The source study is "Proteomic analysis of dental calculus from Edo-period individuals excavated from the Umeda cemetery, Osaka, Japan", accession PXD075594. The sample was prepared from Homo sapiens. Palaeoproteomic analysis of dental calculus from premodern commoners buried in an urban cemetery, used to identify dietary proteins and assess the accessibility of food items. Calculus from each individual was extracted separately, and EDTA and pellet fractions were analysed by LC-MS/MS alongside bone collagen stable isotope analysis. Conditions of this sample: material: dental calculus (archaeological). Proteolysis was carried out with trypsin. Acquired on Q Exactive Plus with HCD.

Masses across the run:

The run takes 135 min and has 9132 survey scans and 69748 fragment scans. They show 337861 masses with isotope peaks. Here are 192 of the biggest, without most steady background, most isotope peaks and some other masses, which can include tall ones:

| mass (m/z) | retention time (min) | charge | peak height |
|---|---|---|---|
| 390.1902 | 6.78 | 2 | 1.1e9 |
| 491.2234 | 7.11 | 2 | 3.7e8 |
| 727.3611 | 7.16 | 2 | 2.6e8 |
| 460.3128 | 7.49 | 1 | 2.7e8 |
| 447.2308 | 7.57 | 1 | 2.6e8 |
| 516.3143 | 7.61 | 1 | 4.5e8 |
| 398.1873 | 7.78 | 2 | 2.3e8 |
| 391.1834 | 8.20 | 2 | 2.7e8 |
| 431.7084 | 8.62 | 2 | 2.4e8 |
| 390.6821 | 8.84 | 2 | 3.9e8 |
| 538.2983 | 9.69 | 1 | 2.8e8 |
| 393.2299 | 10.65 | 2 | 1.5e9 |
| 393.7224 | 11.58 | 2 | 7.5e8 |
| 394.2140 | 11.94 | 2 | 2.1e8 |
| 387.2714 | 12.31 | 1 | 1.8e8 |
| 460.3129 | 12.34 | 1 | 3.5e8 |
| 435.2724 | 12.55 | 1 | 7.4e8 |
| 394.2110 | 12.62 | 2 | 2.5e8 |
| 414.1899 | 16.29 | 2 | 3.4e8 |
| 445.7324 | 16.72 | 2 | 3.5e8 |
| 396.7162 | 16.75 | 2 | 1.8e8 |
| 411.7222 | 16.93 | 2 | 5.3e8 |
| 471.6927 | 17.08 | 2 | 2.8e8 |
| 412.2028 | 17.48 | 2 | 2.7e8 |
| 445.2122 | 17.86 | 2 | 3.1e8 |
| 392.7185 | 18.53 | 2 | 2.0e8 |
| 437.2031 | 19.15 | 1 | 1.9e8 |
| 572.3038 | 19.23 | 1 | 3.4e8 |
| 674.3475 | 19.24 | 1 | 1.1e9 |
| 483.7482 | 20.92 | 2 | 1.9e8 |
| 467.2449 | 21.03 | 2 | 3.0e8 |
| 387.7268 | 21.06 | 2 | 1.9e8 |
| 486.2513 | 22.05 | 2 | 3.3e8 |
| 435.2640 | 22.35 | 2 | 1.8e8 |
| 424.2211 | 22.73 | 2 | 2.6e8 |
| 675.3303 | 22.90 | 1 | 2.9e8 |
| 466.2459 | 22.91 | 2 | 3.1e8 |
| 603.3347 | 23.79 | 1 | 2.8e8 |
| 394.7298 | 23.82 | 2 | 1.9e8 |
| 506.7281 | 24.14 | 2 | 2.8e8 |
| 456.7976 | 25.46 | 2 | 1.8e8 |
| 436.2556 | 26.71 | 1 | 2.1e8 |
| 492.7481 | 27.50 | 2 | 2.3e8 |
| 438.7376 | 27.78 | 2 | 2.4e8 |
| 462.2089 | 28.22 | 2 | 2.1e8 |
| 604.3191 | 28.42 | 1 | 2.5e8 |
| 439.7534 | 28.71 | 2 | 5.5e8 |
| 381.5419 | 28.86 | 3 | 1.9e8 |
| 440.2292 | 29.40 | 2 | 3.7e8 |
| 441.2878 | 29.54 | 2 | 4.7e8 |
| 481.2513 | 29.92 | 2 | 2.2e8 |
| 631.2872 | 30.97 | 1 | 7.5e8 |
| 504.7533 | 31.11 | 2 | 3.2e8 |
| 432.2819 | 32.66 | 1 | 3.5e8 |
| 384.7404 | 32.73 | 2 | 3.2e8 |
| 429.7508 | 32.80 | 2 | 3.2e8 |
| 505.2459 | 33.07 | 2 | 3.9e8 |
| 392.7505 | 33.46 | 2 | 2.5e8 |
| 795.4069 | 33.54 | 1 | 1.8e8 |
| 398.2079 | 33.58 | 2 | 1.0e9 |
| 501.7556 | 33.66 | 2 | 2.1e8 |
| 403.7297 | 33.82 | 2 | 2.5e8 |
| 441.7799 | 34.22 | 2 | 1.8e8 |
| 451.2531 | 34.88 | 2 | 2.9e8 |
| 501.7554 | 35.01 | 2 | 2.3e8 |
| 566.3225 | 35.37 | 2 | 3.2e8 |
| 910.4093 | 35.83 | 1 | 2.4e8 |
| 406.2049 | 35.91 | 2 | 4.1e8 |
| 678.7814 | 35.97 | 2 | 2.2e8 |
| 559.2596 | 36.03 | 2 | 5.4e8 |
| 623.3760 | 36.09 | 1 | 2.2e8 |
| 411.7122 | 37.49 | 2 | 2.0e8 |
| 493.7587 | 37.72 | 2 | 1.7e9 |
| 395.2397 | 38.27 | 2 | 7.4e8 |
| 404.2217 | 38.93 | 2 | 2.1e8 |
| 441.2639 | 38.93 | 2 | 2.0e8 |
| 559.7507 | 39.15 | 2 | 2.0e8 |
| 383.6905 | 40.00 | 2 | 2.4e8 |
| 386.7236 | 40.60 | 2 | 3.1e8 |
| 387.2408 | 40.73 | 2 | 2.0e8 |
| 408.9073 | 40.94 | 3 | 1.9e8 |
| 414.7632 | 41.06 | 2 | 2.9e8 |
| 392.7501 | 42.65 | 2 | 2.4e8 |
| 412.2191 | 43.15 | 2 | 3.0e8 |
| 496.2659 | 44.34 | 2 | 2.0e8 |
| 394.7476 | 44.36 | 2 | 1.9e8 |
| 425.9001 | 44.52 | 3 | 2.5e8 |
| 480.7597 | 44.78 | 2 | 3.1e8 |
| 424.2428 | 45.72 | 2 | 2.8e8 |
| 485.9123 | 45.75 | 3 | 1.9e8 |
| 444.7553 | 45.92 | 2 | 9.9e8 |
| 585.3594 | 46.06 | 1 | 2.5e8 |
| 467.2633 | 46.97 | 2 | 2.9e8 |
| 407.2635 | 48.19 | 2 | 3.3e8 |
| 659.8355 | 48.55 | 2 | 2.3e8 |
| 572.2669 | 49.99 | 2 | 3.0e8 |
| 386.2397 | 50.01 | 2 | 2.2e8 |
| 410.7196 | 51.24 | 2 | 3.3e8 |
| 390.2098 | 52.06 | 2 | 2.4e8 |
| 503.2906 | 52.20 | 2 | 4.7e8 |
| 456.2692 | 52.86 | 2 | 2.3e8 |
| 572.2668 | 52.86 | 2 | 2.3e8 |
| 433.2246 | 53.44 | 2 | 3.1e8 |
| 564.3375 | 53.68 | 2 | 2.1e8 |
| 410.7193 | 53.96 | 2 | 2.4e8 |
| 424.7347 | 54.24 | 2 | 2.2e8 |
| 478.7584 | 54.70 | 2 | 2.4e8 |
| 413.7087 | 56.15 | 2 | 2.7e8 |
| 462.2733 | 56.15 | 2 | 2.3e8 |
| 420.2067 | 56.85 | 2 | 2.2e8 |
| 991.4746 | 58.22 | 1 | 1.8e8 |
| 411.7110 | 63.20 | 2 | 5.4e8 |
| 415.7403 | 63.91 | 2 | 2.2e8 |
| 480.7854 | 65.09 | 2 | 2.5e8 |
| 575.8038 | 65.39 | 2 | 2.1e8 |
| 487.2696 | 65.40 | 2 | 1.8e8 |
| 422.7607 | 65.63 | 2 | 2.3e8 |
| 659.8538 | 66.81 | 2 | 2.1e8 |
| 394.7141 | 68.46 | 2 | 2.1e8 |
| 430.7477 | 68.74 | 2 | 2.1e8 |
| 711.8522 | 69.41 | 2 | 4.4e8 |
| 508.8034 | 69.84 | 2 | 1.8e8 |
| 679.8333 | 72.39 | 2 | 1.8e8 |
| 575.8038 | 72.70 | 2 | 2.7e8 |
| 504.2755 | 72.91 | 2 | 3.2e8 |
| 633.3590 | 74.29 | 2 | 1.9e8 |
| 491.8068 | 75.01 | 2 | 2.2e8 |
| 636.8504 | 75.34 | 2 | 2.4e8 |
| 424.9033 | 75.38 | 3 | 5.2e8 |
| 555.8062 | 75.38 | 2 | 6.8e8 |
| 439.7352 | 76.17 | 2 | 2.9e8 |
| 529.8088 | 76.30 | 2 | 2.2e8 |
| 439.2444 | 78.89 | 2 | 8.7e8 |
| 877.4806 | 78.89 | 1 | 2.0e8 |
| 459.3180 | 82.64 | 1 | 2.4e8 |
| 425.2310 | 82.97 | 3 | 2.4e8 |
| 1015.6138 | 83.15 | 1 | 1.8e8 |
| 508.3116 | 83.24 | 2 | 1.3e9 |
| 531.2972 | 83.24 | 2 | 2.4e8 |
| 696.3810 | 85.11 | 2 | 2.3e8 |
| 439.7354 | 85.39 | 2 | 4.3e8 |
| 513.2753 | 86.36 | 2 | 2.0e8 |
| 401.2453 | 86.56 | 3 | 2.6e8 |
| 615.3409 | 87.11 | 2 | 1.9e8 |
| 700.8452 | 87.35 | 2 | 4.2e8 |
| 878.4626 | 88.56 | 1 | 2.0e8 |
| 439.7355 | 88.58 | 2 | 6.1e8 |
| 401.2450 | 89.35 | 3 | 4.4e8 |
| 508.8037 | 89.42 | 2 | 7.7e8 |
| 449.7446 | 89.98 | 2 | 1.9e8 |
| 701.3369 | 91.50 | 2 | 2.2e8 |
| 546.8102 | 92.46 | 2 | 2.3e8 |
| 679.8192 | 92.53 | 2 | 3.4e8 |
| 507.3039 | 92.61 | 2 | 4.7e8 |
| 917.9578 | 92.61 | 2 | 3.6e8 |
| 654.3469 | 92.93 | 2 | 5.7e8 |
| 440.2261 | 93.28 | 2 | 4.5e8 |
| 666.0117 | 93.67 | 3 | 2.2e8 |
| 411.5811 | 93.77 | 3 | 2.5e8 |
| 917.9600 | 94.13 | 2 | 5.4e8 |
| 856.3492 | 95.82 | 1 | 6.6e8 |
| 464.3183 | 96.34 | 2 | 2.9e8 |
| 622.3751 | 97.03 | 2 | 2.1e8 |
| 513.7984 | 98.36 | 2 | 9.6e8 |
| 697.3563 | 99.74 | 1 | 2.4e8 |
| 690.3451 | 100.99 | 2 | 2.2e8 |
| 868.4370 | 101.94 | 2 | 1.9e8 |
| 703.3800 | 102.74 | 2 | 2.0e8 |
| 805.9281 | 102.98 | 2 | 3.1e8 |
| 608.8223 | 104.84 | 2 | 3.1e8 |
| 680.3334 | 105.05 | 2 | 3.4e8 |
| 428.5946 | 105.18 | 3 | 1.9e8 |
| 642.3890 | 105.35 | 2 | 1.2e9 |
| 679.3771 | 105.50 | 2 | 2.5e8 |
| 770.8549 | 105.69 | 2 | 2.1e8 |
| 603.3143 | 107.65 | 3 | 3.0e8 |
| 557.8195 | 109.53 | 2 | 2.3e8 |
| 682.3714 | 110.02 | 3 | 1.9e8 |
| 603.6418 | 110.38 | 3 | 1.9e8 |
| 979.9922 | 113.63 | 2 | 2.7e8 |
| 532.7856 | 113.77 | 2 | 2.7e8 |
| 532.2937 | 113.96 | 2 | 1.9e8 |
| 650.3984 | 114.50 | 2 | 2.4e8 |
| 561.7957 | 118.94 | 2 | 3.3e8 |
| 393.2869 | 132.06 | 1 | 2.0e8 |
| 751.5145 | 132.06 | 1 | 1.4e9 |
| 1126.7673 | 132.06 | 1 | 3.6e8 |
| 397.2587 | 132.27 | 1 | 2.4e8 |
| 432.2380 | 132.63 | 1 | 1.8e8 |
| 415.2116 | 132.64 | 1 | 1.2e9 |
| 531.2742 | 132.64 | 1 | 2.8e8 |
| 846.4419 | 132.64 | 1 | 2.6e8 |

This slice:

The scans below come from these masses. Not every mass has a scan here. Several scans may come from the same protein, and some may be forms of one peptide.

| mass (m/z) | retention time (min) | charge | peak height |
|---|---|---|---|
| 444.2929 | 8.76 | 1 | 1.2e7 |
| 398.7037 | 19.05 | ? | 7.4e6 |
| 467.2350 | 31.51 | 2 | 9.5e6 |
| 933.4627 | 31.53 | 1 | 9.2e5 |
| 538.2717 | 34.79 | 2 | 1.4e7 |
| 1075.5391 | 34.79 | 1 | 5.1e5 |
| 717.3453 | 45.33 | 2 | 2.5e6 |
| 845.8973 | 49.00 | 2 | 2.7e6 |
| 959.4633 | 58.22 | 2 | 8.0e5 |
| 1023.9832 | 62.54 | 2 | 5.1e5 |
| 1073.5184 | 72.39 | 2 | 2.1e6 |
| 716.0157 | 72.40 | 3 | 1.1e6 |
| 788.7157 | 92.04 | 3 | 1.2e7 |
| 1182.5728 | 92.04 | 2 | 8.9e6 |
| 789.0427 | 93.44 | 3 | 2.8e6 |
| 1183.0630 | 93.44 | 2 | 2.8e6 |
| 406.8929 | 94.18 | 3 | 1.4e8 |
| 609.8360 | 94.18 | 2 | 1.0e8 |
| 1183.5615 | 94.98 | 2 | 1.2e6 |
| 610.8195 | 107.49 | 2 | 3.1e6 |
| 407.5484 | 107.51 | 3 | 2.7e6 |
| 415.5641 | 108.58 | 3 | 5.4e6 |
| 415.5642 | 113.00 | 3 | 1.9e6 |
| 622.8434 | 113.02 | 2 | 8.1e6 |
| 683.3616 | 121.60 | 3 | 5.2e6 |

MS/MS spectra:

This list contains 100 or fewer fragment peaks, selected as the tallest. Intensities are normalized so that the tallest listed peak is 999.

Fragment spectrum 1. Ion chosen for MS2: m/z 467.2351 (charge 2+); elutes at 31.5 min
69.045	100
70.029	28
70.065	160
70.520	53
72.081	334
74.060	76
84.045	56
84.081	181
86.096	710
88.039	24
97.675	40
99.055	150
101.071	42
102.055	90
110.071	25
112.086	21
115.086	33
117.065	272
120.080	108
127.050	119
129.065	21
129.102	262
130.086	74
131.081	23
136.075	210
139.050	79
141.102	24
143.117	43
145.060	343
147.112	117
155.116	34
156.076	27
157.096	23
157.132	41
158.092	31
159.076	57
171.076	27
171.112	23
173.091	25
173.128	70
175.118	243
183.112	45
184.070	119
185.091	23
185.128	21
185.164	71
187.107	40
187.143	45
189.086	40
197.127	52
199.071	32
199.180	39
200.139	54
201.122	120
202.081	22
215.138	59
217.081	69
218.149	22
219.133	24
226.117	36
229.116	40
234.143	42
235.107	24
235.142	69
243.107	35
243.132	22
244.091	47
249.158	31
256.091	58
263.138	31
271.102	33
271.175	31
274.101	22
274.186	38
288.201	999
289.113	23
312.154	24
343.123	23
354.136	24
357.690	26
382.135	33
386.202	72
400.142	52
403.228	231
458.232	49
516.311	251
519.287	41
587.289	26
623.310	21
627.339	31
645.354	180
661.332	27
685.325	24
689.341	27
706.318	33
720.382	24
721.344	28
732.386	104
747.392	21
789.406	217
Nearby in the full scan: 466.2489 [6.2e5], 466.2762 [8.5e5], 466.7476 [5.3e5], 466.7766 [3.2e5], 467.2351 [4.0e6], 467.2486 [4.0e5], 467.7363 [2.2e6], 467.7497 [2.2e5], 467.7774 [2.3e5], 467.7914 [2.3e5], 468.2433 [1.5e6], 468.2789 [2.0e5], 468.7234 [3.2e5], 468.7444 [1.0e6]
Ranking: {"GSGSEIDIR": 0.99}
From: Serpin B10 (SERPINB10, P48595)
Ion assignments: 84.05 = E-18 immonium, 86.10 = L/I immonium, 88.04 = D immonium, 102.06 = E immonium, 112.09 = R-17 immonium, 117.07 = a2, 127.05 = b2-18, 145.06 = b2, 158.09 = y1-17, 175.12 = y1, 184.07 = b3-18, 189.09 = SE-28 internal, 199.07 = SE-18 internal, 201.12 = ID-28 internal, 202.08 = b3, 215.14 = EI-28 internal, 217.08 = SE internal, 229.12 = ID internal, 243.13 = EI internal, 256.09 = GSE-18 internal, 271.10 = b4-18, 271.18 = y2-17, 274.10 = GSE internal, 288.20 = y2, 289.11 = b4, 357.69 = y6-18^2, 386.20 = y3-17, 400.14 = b5-18, 403.23 = y3, 458.23 = parent-18^2, 516.31 = y4, 627.34 = y5-18, 645.35 = y5, 732.39 = y6, 789.41 = y7

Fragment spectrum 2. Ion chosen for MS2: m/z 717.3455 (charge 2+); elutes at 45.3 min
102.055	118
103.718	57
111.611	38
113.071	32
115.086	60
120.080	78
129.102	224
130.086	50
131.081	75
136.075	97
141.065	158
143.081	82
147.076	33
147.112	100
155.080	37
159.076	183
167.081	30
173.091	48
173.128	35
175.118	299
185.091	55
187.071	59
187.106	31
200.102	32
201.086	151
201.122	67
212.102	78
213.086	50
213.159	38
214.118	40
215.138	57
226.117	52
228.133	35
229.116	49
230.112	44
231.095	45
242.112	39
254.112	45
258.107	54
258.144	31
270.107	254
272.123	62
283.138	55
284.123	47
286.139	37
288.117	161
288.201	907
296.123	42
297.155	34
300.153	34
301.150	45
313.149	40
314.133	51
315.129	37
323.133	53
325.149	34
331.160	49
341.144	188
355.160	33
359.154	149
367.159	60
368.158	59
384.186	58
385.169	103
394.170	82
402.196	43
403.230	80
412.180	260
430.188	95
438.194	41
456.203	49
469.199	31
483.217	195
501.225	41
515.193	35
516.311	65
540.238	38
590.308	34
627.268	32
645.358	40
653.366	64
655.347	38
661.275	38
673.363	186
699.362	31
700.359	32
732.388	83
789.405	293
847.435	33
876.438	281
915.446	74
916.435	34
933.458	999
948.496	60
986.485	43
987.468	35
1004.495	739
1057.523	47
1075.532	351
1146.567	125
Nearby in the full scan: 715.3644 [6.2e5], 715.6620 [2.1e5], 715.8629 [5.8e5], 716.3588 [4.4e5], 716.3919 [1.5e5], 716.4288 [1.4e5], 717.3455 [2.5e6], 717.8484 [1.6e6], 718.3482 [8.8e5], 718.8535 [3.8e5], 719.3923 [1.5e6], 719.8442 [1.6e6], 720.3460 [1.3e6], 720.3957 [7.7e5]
Relative to scan 1, this peptide measures about 500.22 Da heavier. Shared peaks include scan 1's y1, y2, y3, y4, y5, y6 and y7.
Ranking: {"GTEAAAGSGSEIDIR": 0.99}
From: Serpin B10 (SERPINB10, P48595)
Ion assignments: 102.06 = E immonium, 115.09 = AA-28 internal, 131.08 = a2, 141.07 = b2-18, 143.08 = AA internal, 159.08 = b2, 173.09 = EA-28 internal, 175.12 = y1, 200.10 = AAG internal, 201.09 = EA internal, 201.12 = ID-28 internal, 213.09 = TE-18 internal, 214.12 = AAA internal, 229.12 = ID internal, 231.10 = TE internal, 254.11 = EAA-18 internal, 270.11 = b3-18, 272.12 = EAA internal, 288.12 = b3, 288.20 = y2, 331.16 = a4, 341.14 = b4-18, 359.15 = b4, 402.20 = a5, 403.23 = y3, 412.18 = b5-18, 430.19 = b5, 483.22 = b6-18, 501.23 = b6, 516.31 = y4, 540.24 = b7-18, 627.27 = b8-18, 645.36 = y5, 732.39 = y6, 789.41 = y7, 876.44 = y8, 915.45 = y9-18, 916.44 = y9-17, 933.46 = y9, 986.49 = y10-18, 987.47 = y10-17, 1004.50 = y10, 1057.52 = y11-18, 1075.53 = y11, 1146.57 = y12

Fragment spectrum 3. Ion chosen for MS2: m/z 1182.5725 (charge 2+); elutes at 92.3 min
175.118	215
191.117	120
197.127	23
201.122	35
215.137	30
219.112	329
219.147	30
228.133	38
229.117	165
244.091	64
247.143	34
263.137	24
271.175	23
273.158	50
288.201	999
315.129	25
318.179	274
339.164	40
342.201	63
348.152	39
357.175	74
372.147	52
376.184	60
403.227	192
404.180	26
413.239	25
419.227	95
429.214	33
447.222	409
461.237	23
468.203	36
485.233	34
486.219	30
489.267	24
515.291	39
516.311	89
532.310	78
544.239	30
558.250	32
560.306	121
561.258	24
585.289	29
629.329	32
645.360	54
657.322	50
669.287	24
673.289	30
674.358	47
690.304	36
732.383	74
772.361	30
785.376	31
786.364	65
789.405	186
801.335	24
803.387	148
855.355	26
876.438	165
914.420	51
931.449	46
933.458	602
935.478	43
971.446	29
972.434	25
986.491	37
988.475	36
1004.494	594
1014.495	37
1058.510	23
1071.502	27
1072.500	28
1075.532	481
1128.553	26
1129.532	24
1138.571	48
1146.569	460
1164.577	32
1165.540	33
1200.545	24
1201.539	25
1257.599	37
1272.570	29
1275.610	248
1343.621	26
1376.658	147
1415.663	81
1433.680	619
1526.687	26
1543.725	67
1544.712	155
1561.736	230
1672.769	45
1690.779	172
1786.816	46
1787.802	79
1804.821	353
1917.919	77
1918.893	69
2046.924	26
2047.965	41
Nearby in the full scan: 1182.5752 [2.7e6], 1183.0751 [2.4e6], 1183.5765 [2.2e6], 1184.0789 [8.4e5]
Relative to scan 2, this peptide measures about 930.45 Da heavier. The peaks in common include that scan's y4, y6, y7, y8, y9, y10, y11 and y12.
Ranking: {"AFVEINEQGTEAAAGSGSEIDIR": 0.99}
From: Serpin B10 (SERPINB10, P48595)
Ion assignments: 175.12 = y1, 191.12 = a2, 201.12 = VE-28 internal, 219.11 = b2, 219.15 = FV-28 internal, 228.13 = IN internal, 229.12 = VE internal, 244.09 = NE internal, 247.14 = FV internal, 271.18 = y2-17, 288.20 = y2, 315.13 = EQG internal, 318.18 = b3, 339.16 = EIN-18 internal, 342.20 = VEI internal, 357.18 = EIN internal, 372.15 = NEQ internal, 376.18 = FVE internal, 403.23 = y3, 419.23 = a4, 429.21 = b4-18, 447.22 = b4, 485.23 = INEQ internal, 486.22 = EINE internal, 489.27 = FVEI internal, 516.31 = y4, 532.31 = a5, 560.31 = b5, 657.32 = b6-17, 732.38 = y6, 772.36 = y16-18^2, 785.38 = b7-18, 786.36 = b7-17, 789.41 = y7, 803.39 = b7, 876.44 = y8, 914.42 = b8-17, 931.45 = b8, 933.46 = y9, 971.45 = b9-17, 986.49 = y10-18, 988.48 = b9, 1004.49 = y10, 1058.51 = y11-17, 1071.50 = b10-18, 1072.50 = b10-18 13C, 1075.53 = y11, 1128.55 = y12-18, 1129.53 = y12-17, 1146.57 = y12, 1200.55 = b11-18, 1201.54 = b11-17, 1257.60 = y13-18, 1272.57 = b12-17, 1275.61 = y13, 1376.66 = y14, 1415.66 = y15-18, 1433.68 = y15, 1543.73 = y16-18, 1544.71 = y16-17, 1561.74 = y16, 1672.77 = y17-18, 1690.78 = y17, 1786.82 = y18-18, 1787.80 = y18-17, 1804.82 = y18, 1917.92 = y19

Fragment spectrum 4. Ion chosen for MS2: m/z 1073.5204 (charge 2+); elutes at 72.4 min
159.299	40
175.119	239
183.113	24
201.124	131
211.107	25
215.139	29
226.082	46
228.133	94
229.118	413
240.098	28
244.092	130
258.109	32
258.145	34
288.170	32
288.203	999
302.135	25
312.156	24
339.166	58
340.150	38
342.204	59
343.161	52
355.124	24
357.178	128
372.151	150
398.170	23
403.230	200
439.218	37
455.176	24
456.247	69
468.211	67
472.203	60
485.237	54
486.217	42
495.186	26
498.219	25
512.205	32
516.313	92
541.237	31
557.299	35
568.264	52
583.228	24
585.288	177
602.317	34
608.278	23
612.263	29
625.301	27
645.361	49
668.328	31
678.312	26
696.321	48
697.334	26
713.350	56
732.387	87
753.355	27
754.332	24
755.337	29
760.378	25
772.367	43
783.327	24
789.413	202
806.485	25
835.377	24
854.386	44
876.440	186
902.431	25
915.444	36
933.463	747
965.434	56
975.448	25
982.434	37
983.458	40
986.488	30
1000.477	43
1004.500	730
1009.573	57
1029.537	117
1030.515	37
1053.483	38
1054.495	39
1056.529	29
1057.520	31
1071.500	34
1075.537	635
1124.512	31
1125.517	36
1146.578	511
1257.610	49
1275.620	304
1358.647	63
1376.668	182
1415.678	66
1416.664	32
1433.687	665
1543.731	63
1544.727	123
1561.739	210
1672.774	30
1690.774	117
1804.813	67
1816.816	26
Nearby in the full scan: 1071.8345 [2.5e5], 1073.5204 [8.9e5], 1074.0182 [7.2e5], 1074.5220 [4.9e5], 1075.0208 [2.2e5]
Relative to scan 3, this peptide measures about 218.10 Da lighter. Shared peaks include scan 3's y11, y12, y13, y14, y15, y16, y17 and y18. Shifted by that mass: that scan's b4 to 229.12 (b2 here), b5 to 342.20 (b3 here), b7 to 585.29 (b5 here), b8 to 713.35 (b6 here).
Ranking: {"VEINEQGTEAAAGSGSEIDIR": 0.99}
From: Serpin B10 (SERPINB10, P48595)
Ion assignments: 175.12 = y1, 201.12 = a2, 211.11 = b2-18, 226.08 = NE-18 internal, 228.13 = IN internal, 229.12 = b2, 240.10 = EQ-18 internal, 244.09 = NE internal, 258.11 = EQ internal, 288.20 = y2, 302.14 = TEA internal, 339.17 = EIN-18 internal, 342.20 = b3, 343.16 = EAAA internal, 357.18 = EIN internal, 372.15 = NEQ internal, 403.23 = y3, 439.22 = b4-17, 456.25 = b4, 485.24 = INEQ internal, 486.22 = EINE internal, 516.31 = y4, 568.26 = b5-17, 585.29 = b5, 645.36 = y5, 696.32 = b6-17, 713.35 = b6, 732.39 = y6, 772.37 = y16-18^2, 789.41 = y7, 854.39 = b8-17, 876.44 = y8, 915.44 = y9-18, 933.46 = y9, 982.43 = b9-18, 986.49 = y10-18, 1004.50 = y10, 1053.48 = b10-18, 1054.50 = b10-18 13C, 1057.52 = y11-18, 1071.50 = b10, 1075.54 = y11, 1124.51 = b11-18, 1125.52 = b11-17, 1146.58 = y12, 1257.61 = y13-18, 1275.62 = y13, 1358.65 = y14-18, 1376.67 = y14, 1415.68 = y15-18, 1416.66 = y15-17, 1433.69 = y15, 1543.73 = y16-18, 1544.73 = y16-17, 1561.74 = y16, 1672.77 = y17-18, 1690.77 = y17, 1804.81 = y18

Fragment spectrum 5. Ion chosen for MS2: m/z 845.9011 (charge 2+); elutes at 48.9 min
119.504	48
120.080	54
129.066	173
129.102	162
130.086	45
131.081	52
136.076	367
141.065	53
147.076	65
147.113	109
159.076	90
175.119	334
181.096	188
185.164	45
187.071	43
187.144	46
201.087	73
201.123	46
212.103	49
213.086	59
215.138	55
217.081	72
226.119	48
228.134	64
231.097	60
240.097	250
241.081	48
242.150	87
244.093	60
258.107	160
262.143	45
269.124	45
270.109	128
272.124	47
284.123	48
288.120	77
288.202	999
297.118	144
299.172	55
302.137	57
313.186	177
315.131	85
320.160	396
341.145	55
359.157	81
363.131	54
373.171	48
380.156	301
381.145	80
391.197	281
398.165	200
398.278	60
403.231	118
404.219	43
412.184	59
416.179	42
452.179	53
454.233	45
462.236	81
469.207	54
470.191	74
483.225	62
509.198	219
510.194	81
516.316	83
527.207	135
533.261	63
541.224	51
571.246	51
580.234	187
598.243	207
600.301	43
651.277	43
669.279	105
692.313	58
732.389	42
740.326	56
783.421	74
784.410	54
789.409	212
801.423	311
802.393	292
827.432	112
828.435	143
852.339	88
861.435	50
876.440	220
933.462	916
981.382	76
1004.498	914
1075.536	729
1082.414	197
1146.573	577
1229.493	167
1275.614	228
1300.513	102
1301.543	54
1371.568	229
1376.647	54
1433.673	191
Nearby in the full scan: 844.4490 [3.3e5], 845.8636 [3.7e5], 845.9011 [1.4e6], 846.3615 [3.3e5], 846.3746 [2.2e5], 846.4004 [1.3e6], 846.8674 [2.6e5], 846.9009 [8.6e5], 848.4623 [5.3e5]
Compared with scan 2, this peptide measures about 257.11 Da heavier. The peaks in common include scan 2's y4, y6, y7, y8, y9, y10, y11 and y12. Moved by the same mass: that scan's b2 to 416.18 (b4 here).
Ranking: {"EQGTEAAAGSGSEIDIR": 0.99}
From: Serpin B10 (SERPINB10, P48595)
Ion assignments: 129.07 = AG internal, 131.08 = GT-28 internal, 141.07 = GT-18 internal, 159.08 = GT internal, 175.12 = y1, 201.09 = EA internal, 213.09 = TE-18 internal, 217.08 = SE internal, 231.10 = TE internal, 240.10 = b2-18, 241.08 = b2-17, 258.11 = b2, 270.11 = GTE-18 internal, 272.12 = EAA internal, 284.12 = TEA-18 internal, 288.12 = GTE internal, 288.20 = y2, 297.12 = b3-18, 302.14 = TEA internal, 315.13 = b3, 359.16 = GTEA internal, 373.17 = TEAA internal, 398.17 = b4-18, 403.23 = y3, 416.18 = b4, 516.32 = y4, 527.21 = b5-18, 598.24 = b6-18, 669.28 = b7-18, 732.39 = y6, 740.33 = b8-18, 789.41 = y7, 876.44 = y8, 933.46 = y9, 1004.50 = y10, 1075.54 = y11, 1146.57 = y12, 1275.61 = y13, 1433.67 = y15

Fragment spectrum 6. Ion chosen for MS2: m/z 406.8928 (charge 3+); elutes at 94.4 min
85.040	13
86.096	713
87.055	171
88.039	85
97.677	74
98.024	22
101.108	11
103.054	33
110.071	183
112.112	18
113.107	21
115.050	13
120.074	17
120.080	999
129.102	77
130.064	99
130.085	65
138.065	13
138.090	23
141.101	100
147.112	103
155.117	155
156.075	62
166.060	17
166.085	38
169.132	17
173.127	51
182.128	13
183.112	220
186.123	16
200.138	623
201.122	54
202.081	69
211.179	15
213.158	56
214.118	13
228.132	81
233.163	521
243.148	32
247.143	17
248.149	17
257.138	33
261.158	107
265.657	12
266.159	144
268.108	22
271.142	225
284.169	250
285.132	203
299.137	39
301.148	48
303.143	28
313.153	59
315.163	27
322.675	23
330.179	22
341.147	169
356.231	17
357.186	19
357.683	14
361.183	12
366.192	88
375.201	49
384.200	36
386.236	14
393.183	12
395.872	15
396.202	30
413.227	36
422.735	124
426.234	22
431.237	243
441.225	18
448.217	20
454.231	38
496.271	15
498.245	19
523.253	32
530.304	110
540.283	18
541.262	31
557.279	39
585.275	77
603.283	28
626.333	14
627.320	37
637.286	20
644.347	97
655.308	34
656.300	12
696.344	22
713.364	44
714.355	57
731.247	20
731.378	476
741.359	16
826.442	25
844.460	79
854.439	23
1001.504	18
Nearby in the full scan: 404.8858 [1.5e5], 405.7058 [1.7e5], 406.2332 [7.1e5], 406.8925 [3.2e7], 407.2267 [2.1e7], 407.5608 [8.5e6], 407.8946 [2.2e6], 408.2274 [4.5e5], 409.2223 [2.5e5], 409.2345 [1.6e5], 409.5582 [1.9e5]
Ranking: {"NLFLSNVFHK": 0.99}
From: Serpin B10 (SERPINB10, P48595)
Ion assignments: 86.10 = L/I immonium, 87.06 = a1, 101.11 = K immonium, 110.07 = H immonium, 120.08 = F immonium, 129.10 = y1-18, 130.09 = y1-17, 147.11 = y1, 173.13 = LS-28 internal, 183.11 = LS-18 internal, 186.12 = NV-28 internal, 200.14 = a2, 201.12 = LS internal, 202.08 = SN internal, 214.12 = NV internal, 228.13 = b2, 233.16 = LF-28 internal, 247.14 = VF internal, 257.14 = FH-28 internal, 261.16 = LF internal, 265.66 = y4^2, 266.16 = y2-18, 284.17 = y2, 285.13 = FH internal, 301.15 = SNV internal, 315.16 = LSN internal, 322.68 = y5^2, 357.19 = b3-18, 357.68 = y6-17^2, 361.18 = NVF internal, 366.19 = y6^2, 375.20 = b3, 384.20 = VFH internal, 413.23 = y3-18, 422.74 = y7^2, 431.24 = y3, 448.22 = SNVF internal, 496.27 = y8^2, 498.25 = NVFH internal, 530.30 = y4, 627.32 = y5-17, 644.35 = y5, 713.36 = y6-18, 714.36 = y6-17, 731.38 = y6, 844.46 = y7

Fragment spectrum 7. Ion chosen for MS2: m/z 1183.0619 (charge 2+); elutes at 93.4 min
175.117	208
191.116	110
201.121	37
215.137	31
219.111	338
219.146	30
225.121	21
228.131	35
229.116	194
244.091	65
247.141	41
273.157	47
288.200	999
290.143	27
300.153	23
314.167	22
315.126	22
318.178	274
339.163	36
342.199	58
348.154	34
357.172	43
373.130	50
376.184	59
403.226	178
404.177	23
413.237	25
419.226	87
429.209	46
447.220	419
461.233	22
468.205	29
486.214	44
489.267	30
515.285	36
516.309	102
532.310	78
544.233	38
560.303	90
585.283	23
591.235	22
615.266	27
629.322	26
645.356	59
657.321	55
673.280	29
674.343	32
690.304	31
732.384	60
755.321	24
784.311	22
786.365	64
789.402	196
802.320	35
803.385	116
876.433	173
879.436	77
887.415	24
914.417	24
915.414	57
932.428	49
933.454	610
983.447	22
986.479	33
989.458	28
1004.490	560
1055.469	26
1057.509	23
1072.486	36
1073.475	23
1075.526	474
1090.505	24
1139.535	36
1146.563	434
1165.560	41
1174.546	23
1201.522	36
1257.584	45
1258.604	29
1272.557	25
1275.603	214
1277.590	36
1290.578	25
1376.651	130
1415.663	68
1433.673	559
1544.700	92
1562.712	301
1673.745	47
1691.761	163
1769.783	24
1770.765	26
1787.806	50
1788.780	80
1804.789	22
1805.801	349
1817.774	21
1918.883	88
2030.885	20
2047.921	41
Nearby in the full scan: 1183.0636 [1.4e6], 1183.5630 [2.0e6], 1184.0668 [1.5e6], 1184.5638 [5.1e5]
Against scan 3, the neutral mass is about 0.98 Da heavier. The peaks in common include that scan's y8, y9, y10, y11, y12, y13, y14 and y15. Shifted by that mass: that scan's b8 to 932.43, y16 to 1562.71, y17 to 1691.76, y18 to 1805.80, y19 to 1918.88.
Ranking: {"AFVEINEQ[+0.9840]GTEAAAGSGSEIDIR": 0.99}
From: Serpin B10 (SERPINB10, P48595)
Ion assignments: 175.12 = y1, 191.12 = a2, 201.12 = VE-28 internal, 219.11 = b2, 219.15 = FV-28 internal, 228.13 = IN internal, 229.12 = VE internal, 244.09 = NE internal, 247.14 = FV internal, 288.20 = y2, 318.18 = b3, 339.16 = EIN-18 internal, 342.20 = VEI internal, 357.17 = EIN internal, 373.13 = NEQ[+0.9840] internal, 376.18 = FVE internal, 403.23 = y3, 419.23 = a4, 429.21 = b4-18, 447.22 = b4, 486.21 = EINE internal, 489.27 = FVEI internal, 516.31 = y4, 532.31 = a5, 560.30 = b5, 645.36 = y5, 657.32 = b6-17, 674.34 = b6, 732.38 = y6, 786.37 = b7-17, 789.40 = y7, 803.39 = b7, 876.43 = y8, 914.42 = b8-18, 932.43 = b8, 933.45 = y9, 986.48 = y10-18, 1004.49 = y10, 1057.51 = y11-18, 1072.49 = b10-18, 1073.48 = b10-17, 1075.53 = y11, 1146.56 = y12, 1174.55 = parent-17^2, 1201.52 = b11-18, 1257.58 = y13-18, 1272.56 = b12-18, 1275.60 = y13, 1290.58 = b12, 1376.65 = y14, 1415.66 = y15-18, 1433.67 = y15, 1544.70 = y16-18, 1562.71 = y16, 1673.75 = y17-18, 1691.76 = y17, 1788.78 = y18-17, 1805.80 = y18, 1918.88 = y19, 2030.89 = y20-17, 2047.92 = y20

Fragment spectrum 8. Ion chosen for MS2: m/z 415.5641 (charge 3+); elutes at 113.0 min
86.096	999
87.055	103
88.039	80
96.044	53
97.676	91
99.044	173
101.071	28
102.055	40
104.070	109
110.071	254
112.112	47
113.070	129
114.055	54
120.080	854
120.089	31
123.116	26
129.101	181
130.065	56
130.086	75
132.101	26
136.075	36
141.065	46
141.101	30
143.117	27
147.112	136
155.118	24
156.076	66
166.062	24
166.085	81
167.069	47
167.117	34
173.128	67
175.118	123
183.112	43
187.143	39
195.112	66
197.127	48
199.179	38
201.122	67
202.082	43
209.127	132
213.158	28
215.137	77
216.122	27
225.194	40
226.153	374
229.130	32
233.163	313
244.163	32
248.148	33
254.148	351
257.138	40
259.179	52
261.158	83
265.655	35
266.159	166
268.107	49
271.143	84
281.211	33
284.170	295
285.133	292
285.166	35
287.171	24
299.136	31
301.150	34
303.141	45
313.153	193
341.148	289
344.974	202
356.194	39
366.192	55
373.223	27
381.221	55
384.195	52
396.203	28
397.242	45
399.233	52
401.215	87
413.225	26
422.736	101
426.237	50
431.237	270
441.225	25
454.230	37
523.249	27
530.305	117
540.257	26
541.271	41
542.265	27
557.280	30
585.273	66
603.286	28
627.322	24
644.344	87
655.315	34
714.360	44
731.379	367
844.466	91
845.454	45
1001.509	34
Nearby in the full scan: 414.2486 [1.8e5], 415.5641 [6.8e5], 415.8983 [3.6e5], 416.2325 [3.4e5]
Against scan 6, the neutral mass is about 26.01 Da heavier. Shared peaks include scan 6's y3, y4, y4^2, y5, y6, y6^2, y7 and y7^2. Moved by the same mass: that scan's b2 to 254.15, b3 to 401.22.
Ranking: {"[+26.0157]-NLFLSNVFHK": 0.85}
From: Serpin B10 (SERPINB10, P48595)
Ion assignments: 86.10 = L/I immonium, 87.06 = N immonium, 110.07 = H immonium, 113.07 = a1, 120.08 = F immonium, 129.10 = y1-18, 130.09 = y1-17, 141.07 = b1, 147.11 = y1, 173.13 = LS-28 internal, 183.11 = LS-18 internal, 201.12 = LS internal, 202.08 = SN internal, 216.12 = y3^2, 226.15 = a2, 233.16 = LF-28 internal, 254.15 = b2, 257.14 = FH-28 internal, 261.16 = LF internal, 265.66 = y4^2, 266.16 = y2-18, 284.17 = y2, 285.13 = FH internal, 301.15 = SNV internal, 366.19 = y6^2, 373.22 = a3, 401.22 = b3, 413.23 = y3-18, 422.74 = y7^2, 431.24 = y3, 530.31 = y4, 541.27 = b9-17^2, 627.32 = y5-17, 644.34 = y5, 731.38 = y6, 844.47 = y7

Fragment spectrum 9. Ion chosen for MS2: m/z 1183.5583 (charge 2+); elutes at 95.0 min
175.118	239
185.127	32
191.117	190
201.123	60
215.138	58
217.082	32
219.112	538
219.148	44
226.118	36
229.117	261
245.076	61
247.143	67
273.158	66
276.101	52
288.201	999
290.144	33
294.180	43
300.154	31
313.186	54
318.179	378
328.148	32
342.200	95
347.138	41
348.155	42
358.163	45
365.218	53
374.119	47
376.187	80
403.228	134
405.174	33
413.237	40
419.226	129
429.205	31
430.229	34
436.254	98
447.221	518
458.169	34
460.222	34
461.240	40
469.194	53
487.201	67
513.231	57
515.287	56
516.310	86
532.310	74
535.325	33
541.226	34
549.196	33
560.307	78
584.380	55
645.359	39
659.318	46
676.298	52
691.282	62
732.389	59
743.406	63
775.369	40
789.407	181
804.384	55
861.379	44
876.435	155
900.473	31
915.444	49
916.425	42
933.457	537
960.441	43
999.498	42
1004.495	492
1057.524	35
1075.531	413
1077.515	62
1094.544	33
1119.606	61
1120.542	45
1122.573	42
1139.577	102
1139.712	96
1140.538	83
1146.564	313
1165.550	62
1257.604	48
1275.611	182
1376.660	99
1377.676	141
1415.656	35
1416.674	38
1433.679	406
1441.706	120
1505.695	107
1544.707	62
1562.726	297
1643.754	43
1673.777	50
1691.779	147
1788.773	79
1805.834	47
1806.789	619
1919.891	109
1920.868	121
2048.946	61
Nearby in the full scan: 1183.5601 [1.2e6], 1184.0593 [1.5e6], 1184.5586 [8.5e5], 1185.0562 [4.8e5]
Relative to scan 7, this peptide measures about 0.99 Da heavier. Shared peaks include scan 7's y10, y11, y12, y13, y14, y15, y16 and y17. Moved by the same mass: that scan's y18 to 1806.79, y19 to 1919.89.
Ranking: {"AFVEIN[+0.9840]EQ[+0.9840]GTEAAAGSGSEIDIR": 0.99}
From: Serpin B10 (SERPINB10, P48595)
Ion assignments: 175.12 = y1, 191.12 = a2, 201.12 = VE-28 internal, 217.08 = SE internal, 219.11 = b2, 219.15 = FV-28 internal, 229.12 = VE internal, 245.08 = N[+0.9840]E internal, 247.14 = FV internal, 288.20 = y2, 318.18 = b3, 342.20 = VEI internal, 374.12 = N[+0.9840]EQ[+0.9840] internal, 376.19 = FVE internal, 403.23 = y3, 419.23 = a4, 447.22 = b4, 487.20 = EIN[+0.9840]E internal, 516.31 = y4, 532.31 = a5, 560.31 = b5, 645.36 = y5, 732.39 = y6, 789.41 = y7, 876.44 = y8, 915.44 = y9-18, 916.43 = y9-17, 933.46 = y9, 960.44 = y19^2, 1004.50 = y10, 1057.52 = y11-18, 1075.53 = y11, 1146.56 = y12, 1257.60 = y13-18, 1275.61 = y13, 1376.66 = y14, 1415.66 = y15-18, 1433.68 = y15, 1544.71 = y16-18, 1562.73 = y16, 1691.78 = y17, 1788.77 = y18-18, 1806.79 = y18, 1919.89 = y19

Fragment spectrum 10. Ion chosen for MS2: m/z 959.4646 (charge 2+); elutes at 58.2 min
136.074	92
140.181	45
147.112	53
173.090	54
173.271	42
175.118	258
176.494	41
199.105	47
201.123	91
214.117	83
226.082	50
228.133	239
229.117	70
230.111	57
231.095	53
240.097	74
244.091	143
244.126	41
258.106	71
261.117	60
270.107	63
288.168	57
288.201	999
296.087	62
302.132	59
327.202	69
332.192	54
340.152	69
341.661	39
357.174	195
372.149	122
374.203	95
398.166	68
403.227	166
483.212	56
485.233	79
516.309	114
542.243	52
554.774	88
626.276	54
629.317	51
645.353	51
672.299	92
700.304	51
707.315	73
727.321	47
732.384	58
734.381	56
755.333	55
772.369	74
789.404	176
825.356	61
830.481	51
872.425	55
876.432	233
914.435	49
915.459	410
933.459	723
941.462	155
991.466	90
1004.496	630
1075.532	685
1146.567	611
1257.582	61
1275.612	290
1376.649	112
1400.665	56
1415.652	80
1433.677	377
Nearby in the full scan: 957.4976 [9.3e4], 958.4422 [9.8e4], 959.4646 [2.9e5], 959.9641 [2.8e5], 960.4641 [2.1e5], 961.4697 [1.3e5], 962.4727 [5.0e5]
Relative to scan 5, the neutral mass is about 227.13 Da heavier. The peaks in common include that scan's y7, y8, y9, y10, y11, y12, y13 and y15. Shifted by that mass: that scan's b2 to 485.23 (b4 here).
Ranking: {"INEQGTEAAAGSGSEIDIR": 0.99}
From: Serpin B10 (SERPINB10, P48595)
Ion assignments: 175.12 = y1, 201.12 = ID-28 internal, 214.12 = AAA internal, 226.08 = NE-18 internal, 228.13 = b2, 229.12 = ID internal, 230.11 = EQ-28 internal, 231.10 = TE internal, 240.10 = EQ-18 internal, 244.09 = NE internal, 258.11 = EQ internal, 288.20 = y2, 302.13 = TEA internal, 340.15 = b3-17, 357.17 = b3, 372.15 = NEQ internal, 403.23 = y3, 485.23 = b4, 516.31 = y4, 626.28 = b6-17, 645.35 = y5, 732.38 = y6, 789.40 = y7, 876.43 = y8, 933.46 = y9, 1004.50 = y10, 1075.53 = y11, 1146.57 = y12, 1275.61 = y13, 1376.65 = y14, 1433.68 = y15

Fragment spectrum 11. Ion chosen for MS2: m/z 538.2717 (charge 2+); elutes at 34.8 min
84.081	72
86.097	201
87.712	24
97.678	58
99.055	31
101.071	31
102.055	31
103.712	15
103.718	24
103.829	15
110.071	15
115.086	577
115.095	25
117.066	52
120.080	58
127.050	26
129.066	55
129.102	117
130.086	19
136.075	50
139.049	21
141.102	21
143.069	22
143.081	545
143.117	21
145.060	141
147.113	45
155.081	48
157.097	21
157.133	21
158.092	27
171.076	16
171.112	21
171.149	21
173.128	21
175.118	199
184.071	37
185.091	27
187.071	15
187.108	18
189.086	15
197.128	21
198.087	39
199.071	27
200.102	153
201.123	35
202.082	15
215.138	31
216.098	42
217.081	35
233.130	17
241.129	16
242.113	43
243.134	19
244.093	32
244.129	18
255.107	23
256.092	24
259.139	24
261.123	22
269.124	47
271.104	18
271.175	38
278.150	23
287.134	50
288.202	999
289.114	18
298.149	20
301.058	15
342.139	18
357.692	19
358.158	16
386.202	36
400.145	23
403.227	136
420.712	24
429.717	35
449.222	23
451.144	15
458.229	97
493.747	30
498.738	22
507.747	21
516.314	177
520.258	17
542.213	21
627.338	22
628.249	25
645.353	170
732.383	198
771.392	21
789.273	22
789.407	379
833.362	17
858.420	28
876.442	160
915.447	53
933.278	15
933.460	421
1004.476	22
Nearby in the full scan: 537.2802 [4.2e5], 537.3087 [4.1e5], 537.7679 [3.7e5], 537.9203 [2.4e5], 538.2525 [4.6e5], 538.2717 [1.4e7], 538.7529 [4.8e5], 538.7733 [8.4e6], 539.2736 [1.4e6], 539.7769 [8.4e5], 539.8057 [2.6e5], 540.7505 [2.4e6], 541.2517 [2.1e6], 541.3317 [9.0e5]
Relative to scan 1, the neutral mass is about 142.07 Da heavier. Shared peaks include scan 1's y1, y2, y3, y4, y5, y6 and y7. Shifted by that mass: that scan's b2 to 287.13 (b4 here).
Ranking: {"AAGSGSEIDIR": 0.99}
From: Serpin B10 (SERPINB10, P48595)
Ion assignments: 86.10 = L/I immonium, 101.07 = AG-28 internal, 102.06 = E immonium, 115.09 = a2, 117.07 = GS-28 internal, 127.05 = GS-18 internal, 129.07 = AG internal, 143.08 = b2, 145.06 = GS internal, 158.09 = y1-17, 175.12 = y1, 184.07 = GSG-18 internal, 189.09 = SE-28 internal, 198.09 = AGS-18 internal, 199.07 = SE-18 internal, 200.10 = b3, 202.08 = GSG internal, 215.14 = EI-28 internal, 216.10 = AGS internal, 217.08 = SE internal, 243.13 = EI internal, 259.14 = a4, 269.12 = b4-18, 271.18 = y2-17, 287.13 = b4, 288.20 = y2, 289.11 = GSGS internal, 357.69 = y6-18^2, 358.16 = EID internal, 386.20 = y3-17, 403.23 = y3, 429.72 = y8-18^2, 458.23 = y9-18^2, 493.75 = y10-18^2, 516.31 = y4, 627.34 = y5-18, 645.35 = y5, 732.38 = y6, 771.39 = y7-18, 789.41 = y7, 876.44 = y8, 915.45 = y9-18, 933.46 = y9

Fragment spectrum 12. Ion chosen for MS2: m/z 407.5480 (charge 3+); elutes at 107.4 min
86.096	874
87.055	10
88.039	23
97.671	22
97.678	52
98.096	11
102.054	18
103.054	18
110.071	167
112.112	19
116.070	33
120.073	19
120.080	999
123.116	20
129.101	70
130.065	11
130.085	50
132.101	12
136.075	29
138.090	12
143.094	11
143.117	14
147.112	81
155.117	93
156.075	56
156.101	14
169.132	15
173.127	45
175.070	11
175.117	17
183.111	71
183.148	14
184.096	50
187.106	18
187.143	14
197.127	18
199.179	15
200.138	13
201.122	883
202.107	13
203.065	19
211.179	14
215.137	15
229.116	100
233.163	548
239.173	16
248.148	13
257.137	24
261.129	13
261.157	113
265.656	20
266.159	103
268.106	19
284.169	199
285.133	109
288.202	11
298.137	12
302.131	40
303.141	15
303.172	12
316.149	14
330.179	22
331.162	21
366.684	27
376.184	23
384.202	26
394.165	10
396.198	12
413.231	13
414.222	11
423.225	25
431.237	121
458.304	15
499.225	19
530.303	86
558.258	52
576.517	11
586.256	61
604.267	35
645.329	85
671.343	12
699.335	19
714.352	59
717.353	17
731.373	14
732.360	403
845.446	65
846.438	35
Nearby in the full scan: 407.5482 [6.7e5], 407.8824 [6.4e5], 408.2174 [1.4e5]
Compared with scan 6, the neutral mass is about 1.97 Da heavier. Recurring here: scan 6's y1, y2, y3, y4 and y4^2.
Ranking: {"N[+0.9840]LFLSN[+0.9840]VFHK": 0.98}
From: Serpin B10 (SERPINB10, P48595)
Ion assignments: 86.10 = L/I immonium, 88.04 = a1, 110.07 = H immonium, 120.08 = F immonium, 129.10 = y1-18, 130.09 = y1-17, 147.11 = y1, 175.07 = SN[+0.9840]-28 internal, 201.12 = a2, 203.07 = SN[+0.9840] internal, 229.12 = b2, 233.16 = LF-28 internal, 257.14 = FH-28 internal, 261.16 = LF internal, 265.66 = y4^2, 266.16 = y2-18, 284.17 = y2, 285.13 = FH internal, 298.14 = LSN[+0.9840]-18 internal, 302.13 = SN[+0.9840]V internal, 316.15 = LSN[+0.9840] internal, 366.68 = y6^2, 376.18 = b3, 384.20 = VFH internal, 414.22 = y7-18^2, 423.23 = y7^2, 431.24 = y3, 499.23 = N[+0.9840]VFH internal, 530.30 = y4, 645.33 = y5, 714.35 = y6-18, 732.36 = y6, 845.45 = y7

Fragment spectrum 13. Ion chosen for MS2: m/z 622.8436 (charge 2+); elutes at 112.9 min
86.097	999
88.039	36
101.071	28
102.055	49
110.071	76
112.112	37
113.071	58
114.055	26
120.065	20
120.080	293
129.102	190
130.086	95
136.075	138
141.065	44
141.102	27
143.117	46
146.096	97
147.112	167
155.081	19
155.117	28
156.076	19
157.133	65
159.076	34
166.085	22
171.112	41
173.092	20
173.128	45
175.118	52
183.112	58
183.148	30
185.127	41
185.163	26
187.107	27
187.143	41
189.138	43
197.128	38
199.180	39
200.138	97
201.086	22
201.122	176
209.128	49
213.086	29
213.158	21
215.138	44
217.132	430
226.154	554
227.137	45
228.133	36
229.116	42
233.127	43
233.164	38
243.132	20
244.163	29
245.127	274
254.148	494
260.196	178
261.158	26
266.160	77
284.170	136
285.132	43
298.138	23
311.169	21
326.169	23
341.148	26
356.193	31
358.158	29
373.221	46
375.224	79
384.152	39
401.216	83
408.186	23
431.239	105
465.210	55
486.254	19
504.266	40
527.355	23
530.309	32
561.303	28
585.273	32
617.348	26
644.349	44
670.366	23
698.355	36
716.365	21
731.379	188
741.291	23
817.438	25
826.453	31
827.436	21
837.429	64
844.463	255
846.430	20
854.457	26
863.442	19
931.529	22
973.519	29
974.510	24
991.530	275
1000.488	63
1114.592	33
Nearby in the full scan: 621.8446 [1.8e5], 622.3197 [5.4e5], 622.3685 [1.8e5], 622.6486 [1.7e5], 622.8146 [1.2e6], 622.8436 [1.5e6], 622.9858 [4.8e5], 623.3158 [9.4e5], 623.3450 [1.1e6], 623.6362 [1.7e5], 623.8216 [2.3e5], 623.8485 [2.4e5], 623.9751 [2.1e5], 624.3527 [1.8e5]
Same neutral mass as scan 8, at another charge and at about the same time. The peaks in common include scan 8's b3, y1, y2, y3, y4, y5, y6 and y7.
Ranking: {"[+26.0157]-NLFLSNVFHK": 0.85}
From: Serpin B10 (SERPINB10, P48595)
Ion assignments: 86.10 = L/I immonium, 110.07 = H immonium, 113.07 = a1, 120.08 = F immonium, 129.10 = y1-18, 130.09 = y1-17, 141.07 = b1, 147.11 = y1, 173.13 = LS-28 internal, 183.11 = LS-18 internal, 201.12 = LS internal, 226.15 = a2, 233.16 = LF-28 internal, 254.15 = b2, 261.16 = LF internal, 266.16 = y2-18, 284.17 = y2, 285.13 = FH internal, 373.22 = a3, 401.22 = b3, 431.24 = y3, 530.31 = y4, 644.35 = y5, 731.38 = y6, 826.45 = y7-18, 827.44 = y7-17, 844.46 = y7, 973.52 = y8-18, 974.51 = y8-17, 991.53 = y8

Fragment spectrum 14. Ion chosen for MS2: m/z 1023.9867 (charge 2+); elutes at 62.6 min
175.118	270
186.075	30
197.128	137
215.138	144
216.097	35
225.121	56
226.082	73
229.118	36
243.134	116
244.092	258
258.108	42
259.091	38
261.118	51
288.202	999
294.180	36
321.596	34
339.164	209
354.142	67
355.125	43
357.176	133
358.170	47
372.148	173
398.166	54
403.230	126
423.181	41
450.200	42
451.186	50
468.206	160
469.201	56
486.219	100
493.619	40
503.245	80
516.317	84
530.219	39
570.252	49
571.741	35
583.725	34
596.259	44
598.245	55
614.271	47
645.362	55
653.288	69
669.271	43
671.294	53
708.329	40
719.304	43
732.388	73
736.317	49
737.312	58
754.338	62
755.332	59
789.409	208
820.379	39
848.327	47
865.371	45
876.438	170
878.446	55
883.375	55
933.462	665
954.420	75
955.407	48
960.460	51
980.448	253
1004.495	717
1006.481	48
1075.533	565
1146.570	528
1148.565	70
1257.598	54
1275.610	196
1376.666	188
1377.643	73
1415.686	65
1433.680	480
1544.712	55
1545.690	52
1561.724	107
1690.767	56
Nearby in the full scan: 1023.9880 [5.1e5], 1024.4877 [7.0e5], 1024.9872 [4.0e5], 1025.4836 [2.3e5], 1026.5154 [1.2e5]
Against scan 4, the neutral mass is about 99.07 Da lighter. Shared peaks include scan 4's y10, y11, y12, y13, y14, y15, y16 and y17. Moved by the same mass: that scan's b3 to 243.13 (b2 here), b4 to 357.18 (b3 here), b5 to 486.22 (b4 here), b6 to 614.27 (b5 here).
Ranking: {"EINEQGTEAAAGSGSEIDIR": 0.99}
From: Serpin B10 (SERPINB10, P48595)
Ion assignments: 175.12 = y1, 215.14 = a2, 216.10 = AGS internal, 225.12 = b2-18, 226.08 = NE-18 internal, 229.12 = ID internal, 243.13 = b2, 244.09 = NE internal, 258.11 = EQ internal, 288.20 = y2, 339.16 = b3-18, 354.14 = NEQ-18 internal, 357.18 = b3, 372.15 = NEQ internal, 403.23 = y3, 468.21 = b4-18, 469.20 = b4-17, 486.22 = b4, 516.32 = y4, 596.26 = b5-18, 614.27 = b5, 645.36 = y5, 653.29 = b6-18, 671.29 = b6, 708.33 = y15-18^2, 732.39 = y6, 754.34 = b7-18, 755.33 = b7-17, 789.41 = y7, 876.44 = y8, 883.38 = b8-18, 933.46 = y9, 954.42 = b9-18, 955.41 = b9-17, 1004.50 = y10, 1075.53 = y11, 1146.57 = y12, 1257.60 = y13-18, 1275.61 = y13, 1376.67 = y14, 1415.69 = y15-18, 1433.68 = y15, 1544.71 = y16-17, 1561.72 = y16, 1690.77 = y17

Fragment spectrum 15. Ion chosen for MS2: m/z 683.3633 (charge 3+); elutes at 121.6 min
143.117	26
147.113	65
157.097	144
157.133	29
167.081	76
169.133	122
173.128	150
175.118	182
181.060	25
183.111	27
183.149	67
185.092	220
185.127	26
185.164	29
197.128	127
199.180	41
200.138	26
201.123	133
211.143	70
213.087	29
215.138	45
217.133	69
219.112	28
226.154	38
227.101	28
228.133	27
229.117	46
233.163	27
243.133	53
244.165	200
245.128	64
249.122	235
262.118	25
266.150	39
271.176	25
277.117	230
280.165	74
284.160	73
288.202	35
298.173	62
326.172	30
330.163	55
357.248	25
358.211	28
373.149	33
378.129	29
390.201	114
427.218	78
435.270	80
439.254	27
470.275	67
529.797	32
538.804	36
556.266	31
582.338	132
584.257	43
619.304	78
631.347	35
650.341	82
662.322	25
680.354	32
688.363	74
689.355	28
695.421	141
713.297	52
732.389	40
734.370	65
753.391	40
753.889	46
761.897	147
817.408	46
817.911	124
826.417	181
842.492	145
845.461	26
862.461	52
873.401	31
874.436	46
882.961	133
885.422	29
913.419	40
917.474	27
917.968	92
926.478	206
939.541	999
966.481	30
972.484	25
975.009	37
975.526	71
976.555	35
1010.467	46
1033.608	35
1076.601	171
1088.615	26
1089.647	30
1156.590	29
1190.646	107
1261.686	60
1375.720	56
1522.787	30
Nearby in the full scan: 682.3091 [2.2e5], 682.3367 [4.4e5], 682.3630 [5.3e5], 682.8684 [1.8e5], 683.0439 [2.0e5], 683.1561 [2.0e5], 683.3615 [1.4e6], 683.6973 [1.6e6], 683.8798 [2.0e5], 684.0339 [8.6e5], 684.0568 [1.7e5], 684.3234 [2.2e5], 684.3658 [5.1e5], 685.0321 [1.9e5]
Ranking: {"VPSIEFNANHPFLFFIR": 0.99}
From: Serpin B10 (SERPINB10, P48595)
Ion assignments: 157.10 = PS-28 internal, 167.08 = PS-18 internal, 169.13 = a2, 173.13 = SI-28 internal, 175.12 = y1, 183.11 = SI-18 internal, 185.09 = PS internal, 197.13 = b2, 201.12 = SI internal, 215.14 = IE-28 internal, 217.13 = PF-28 internal, 243.13 = IE internal, 245.13 = PF internal, 249.12 = EF-28 internal, 262.12 = FN internal, 266.15 = b3-18, 271.18 = y2-17, 277.12 = EF internal, 280.17 = PSI-18 internal, 284.16 = b3, 288.20 = y2, 298.17 = PSI internal, 330.16 = SIE internal, 358.21 = PFL internal, 390.20 = IEF internal, 427.22 = PSIE internal, 435.27 = y3, 470.28 = y7^2, 538.80 = y8^2, 582.34 = y4, 631.35 = y10^2, 650.34 = y16^3, 688.36 = y11^2, 695.42 = y5, 753.39 = y12-17^2, 753.89 = y12-17^2 13C, 761.90 = y12^2, 817.41 = y13-18^2, 817.91 = y13-17^2, 826.42 = y13^2, 842.49 = y6, 882.96 = y14^2, 917.47 = y15-18^2, 917.97 = y15-17^2, 926.48 = y15^2, 939.54 = y7, 966.48 = y16-17^2, 972.48 = b9, 975.01 = y16^2, 1076.60 = y8, 1190.65 = y9, 1261.69 = y10, 1375.72 = y11, 1522.79 = y12

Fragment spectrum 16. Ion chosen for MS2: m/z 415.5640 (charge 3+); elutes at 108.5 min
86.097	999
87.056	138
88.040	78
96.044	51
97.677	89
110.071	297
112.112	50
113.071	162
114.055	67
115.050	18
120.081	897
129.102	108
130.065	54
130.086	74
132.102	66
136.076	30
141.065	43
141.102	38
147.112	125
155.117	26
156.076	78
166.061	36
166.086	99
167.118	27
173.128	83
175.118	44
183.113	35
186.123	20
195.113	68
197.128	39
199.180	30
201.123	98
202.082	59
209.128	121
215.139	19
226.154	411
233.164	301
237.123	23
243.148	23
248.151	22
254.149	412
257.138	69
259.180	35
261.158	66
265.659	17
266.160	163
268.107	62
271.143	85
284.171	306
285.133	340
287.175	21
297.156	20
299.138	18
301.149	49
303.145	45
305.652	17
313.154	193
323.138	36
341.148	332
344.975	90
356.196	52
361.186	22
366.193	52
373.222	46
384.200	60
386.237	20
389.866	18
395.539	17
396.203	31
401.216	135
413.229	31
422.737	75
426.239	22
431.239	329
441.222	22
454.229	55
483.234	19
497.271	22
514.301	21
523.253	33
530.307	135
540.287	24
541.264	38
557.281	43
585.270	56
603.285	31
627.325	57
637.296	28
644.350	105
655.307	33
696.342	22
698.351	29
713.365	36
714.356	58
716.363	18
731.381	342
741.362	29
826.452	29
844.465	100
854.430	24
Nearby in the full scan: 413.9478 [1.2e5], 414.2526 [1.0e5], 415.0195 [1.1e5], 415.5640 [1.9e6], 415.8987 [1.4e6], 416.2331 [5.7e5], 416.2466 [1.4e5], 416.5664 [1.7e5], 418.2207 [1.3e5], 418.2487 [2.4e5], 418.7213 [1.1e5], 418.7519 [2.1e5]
Same precursor as scan 8, but 4 min earlier. Recurring here: scan 8's y3, y4, y4^2, y5, y6, y6^2, y7 and y7^2.
Ranking: {"[+26.0157]-NLFLSNVFHK": 0.85}
From: Serpin B10 (SERPINB10, P48595)
Ion assignments: 86.10 = L/I immonium, 87.06 = N immonium, 110.07 = H immonium, 113.07 = a1, 120.08 = F immonium, 129.10 = y1-18, 130.09 = y1-17, 141.07 = b1, 147.11 = y1, 173.13 = LS-28 internal, 183.11 = LS-18 internal, 201.12 = LS internal, 202.08 = SN internal, 226.15 = a2, 233.16 = LF-28 internal, 237.12 = b2-17, 254.15 = b2, 257.14 = FH-28 internal, 261.16 = LF internal, 265.66 = y4^2, 266.16 = y2-18, 284.17 = y2, 285.13 = FH internal, 301.15 = SNV internal, 361.19 = NVF internal, 366.19 = y6^2, 373.22 = a3, 384.20 = VFH internal, 401.22 = b3, 413.23 = y3-18, 422.74 = y7^2, 431.24 = y3, 497.27 = b4-17, 514.30 = b4, 530.31 = y4, 627.33 = y5-17, 644.35 = y5, 698.35 = b6-17, 713.37 = y6-18, 714.36 = y6-17, 731.38 = y6, 826.45 = y7-18, 844.47 = y7

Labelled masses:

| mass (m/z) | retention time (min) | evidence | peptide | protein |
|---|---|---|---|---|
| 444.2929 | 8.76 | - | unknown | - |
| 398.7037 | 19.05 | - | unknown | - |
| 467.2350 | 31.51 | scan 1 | GSGSEIDIR | SERPINB10 |
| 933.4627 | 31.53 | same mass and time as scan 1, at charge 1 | GSGSEIDIR | SERPINB10 |
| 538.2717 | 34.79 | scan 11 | AAGSGSEIDIR | SERPINB10 |
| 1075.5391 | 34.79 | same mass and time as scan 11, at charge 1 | AAGSGSEIDIR | SERPINB10 |
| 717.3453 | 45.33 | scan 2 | GTEAAAGSGSEIDIR | SERPINB10 |
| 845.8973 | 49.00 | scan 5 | EQGTEAAAGSGSEIDIR | SERPINB10 |
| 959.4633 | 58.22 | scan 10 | INEQGTEAAAGSGSEIDIR | SERPINB10 |
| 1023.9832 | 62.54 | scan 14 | EINEQGTEAAAGSGSEIDIR | SERPINB10 |
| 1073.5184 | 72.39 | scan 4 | VEINEQGTEAAAGSGSEIDIR | SERPINB10 |
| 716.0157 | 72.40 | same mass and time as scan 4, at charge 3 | VEINEQGTEAAAGSGSEIDIR | SERPINB10 |
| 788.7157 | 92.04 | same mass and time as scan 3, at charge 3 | AFVEINEQGTEAAAGSGSEIDIR | SERPINB10 |
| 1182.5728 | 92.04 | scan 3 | AFVEINEQGTEAAAGSGSEIDIR | SERPINB10 |
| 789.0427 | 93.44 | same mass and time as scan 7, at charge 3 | AFVEINEQ[+0.9840]GTEAAAGSGSEIDIR | SERPINB10 |
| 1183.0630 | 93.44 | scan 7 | AFVEINEQ[+0.9840]GTEAAAGSGSEIDIR | SERPINB10 |
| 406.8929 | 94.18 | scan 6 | NLFLSNVFHK | SERPINB10 |
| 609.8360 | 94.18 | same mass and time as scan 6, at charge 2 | NLFLSNVFHK | SERPINB10 |
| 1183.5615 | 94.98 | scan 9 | AFVEIN[+0.9840]EQ[+0.9840]GTEAAAGSGSEIDIR | SERPINB10 |
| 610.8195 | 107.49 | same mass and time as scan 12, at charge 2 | N[+0.9840]LFLSN[+0.9840]VFHK | SERPINB10 |
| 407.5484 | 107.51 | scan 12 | N[+0.9840]LFLSN[+0.9840]VFHK | SERPINB10 |
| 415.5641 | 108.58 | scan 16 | [+26.0157]-NLFLSNVFHK | SERPINB10 |
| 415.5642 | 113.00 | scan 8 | [+26.0157]-NLFLSNVFHK | SERPINB10 |
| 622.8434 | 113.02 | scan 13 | [+26.0157]-NLFLSNVFHK | SERPINB10 |
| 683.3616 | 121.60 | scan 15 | VPSIEFNANHPFLFFIR | SERPINB10 |

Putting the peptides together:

- Scans 1, 2, 3, 4, 5, 6, 7, 8, 9, 10, 11, 12, 13, 14, 15 and 16: 10 peptides of Serpin B10 (SERPINB10, P48595). These scans cover residues 330-362 and 365-381 of its 397 residues.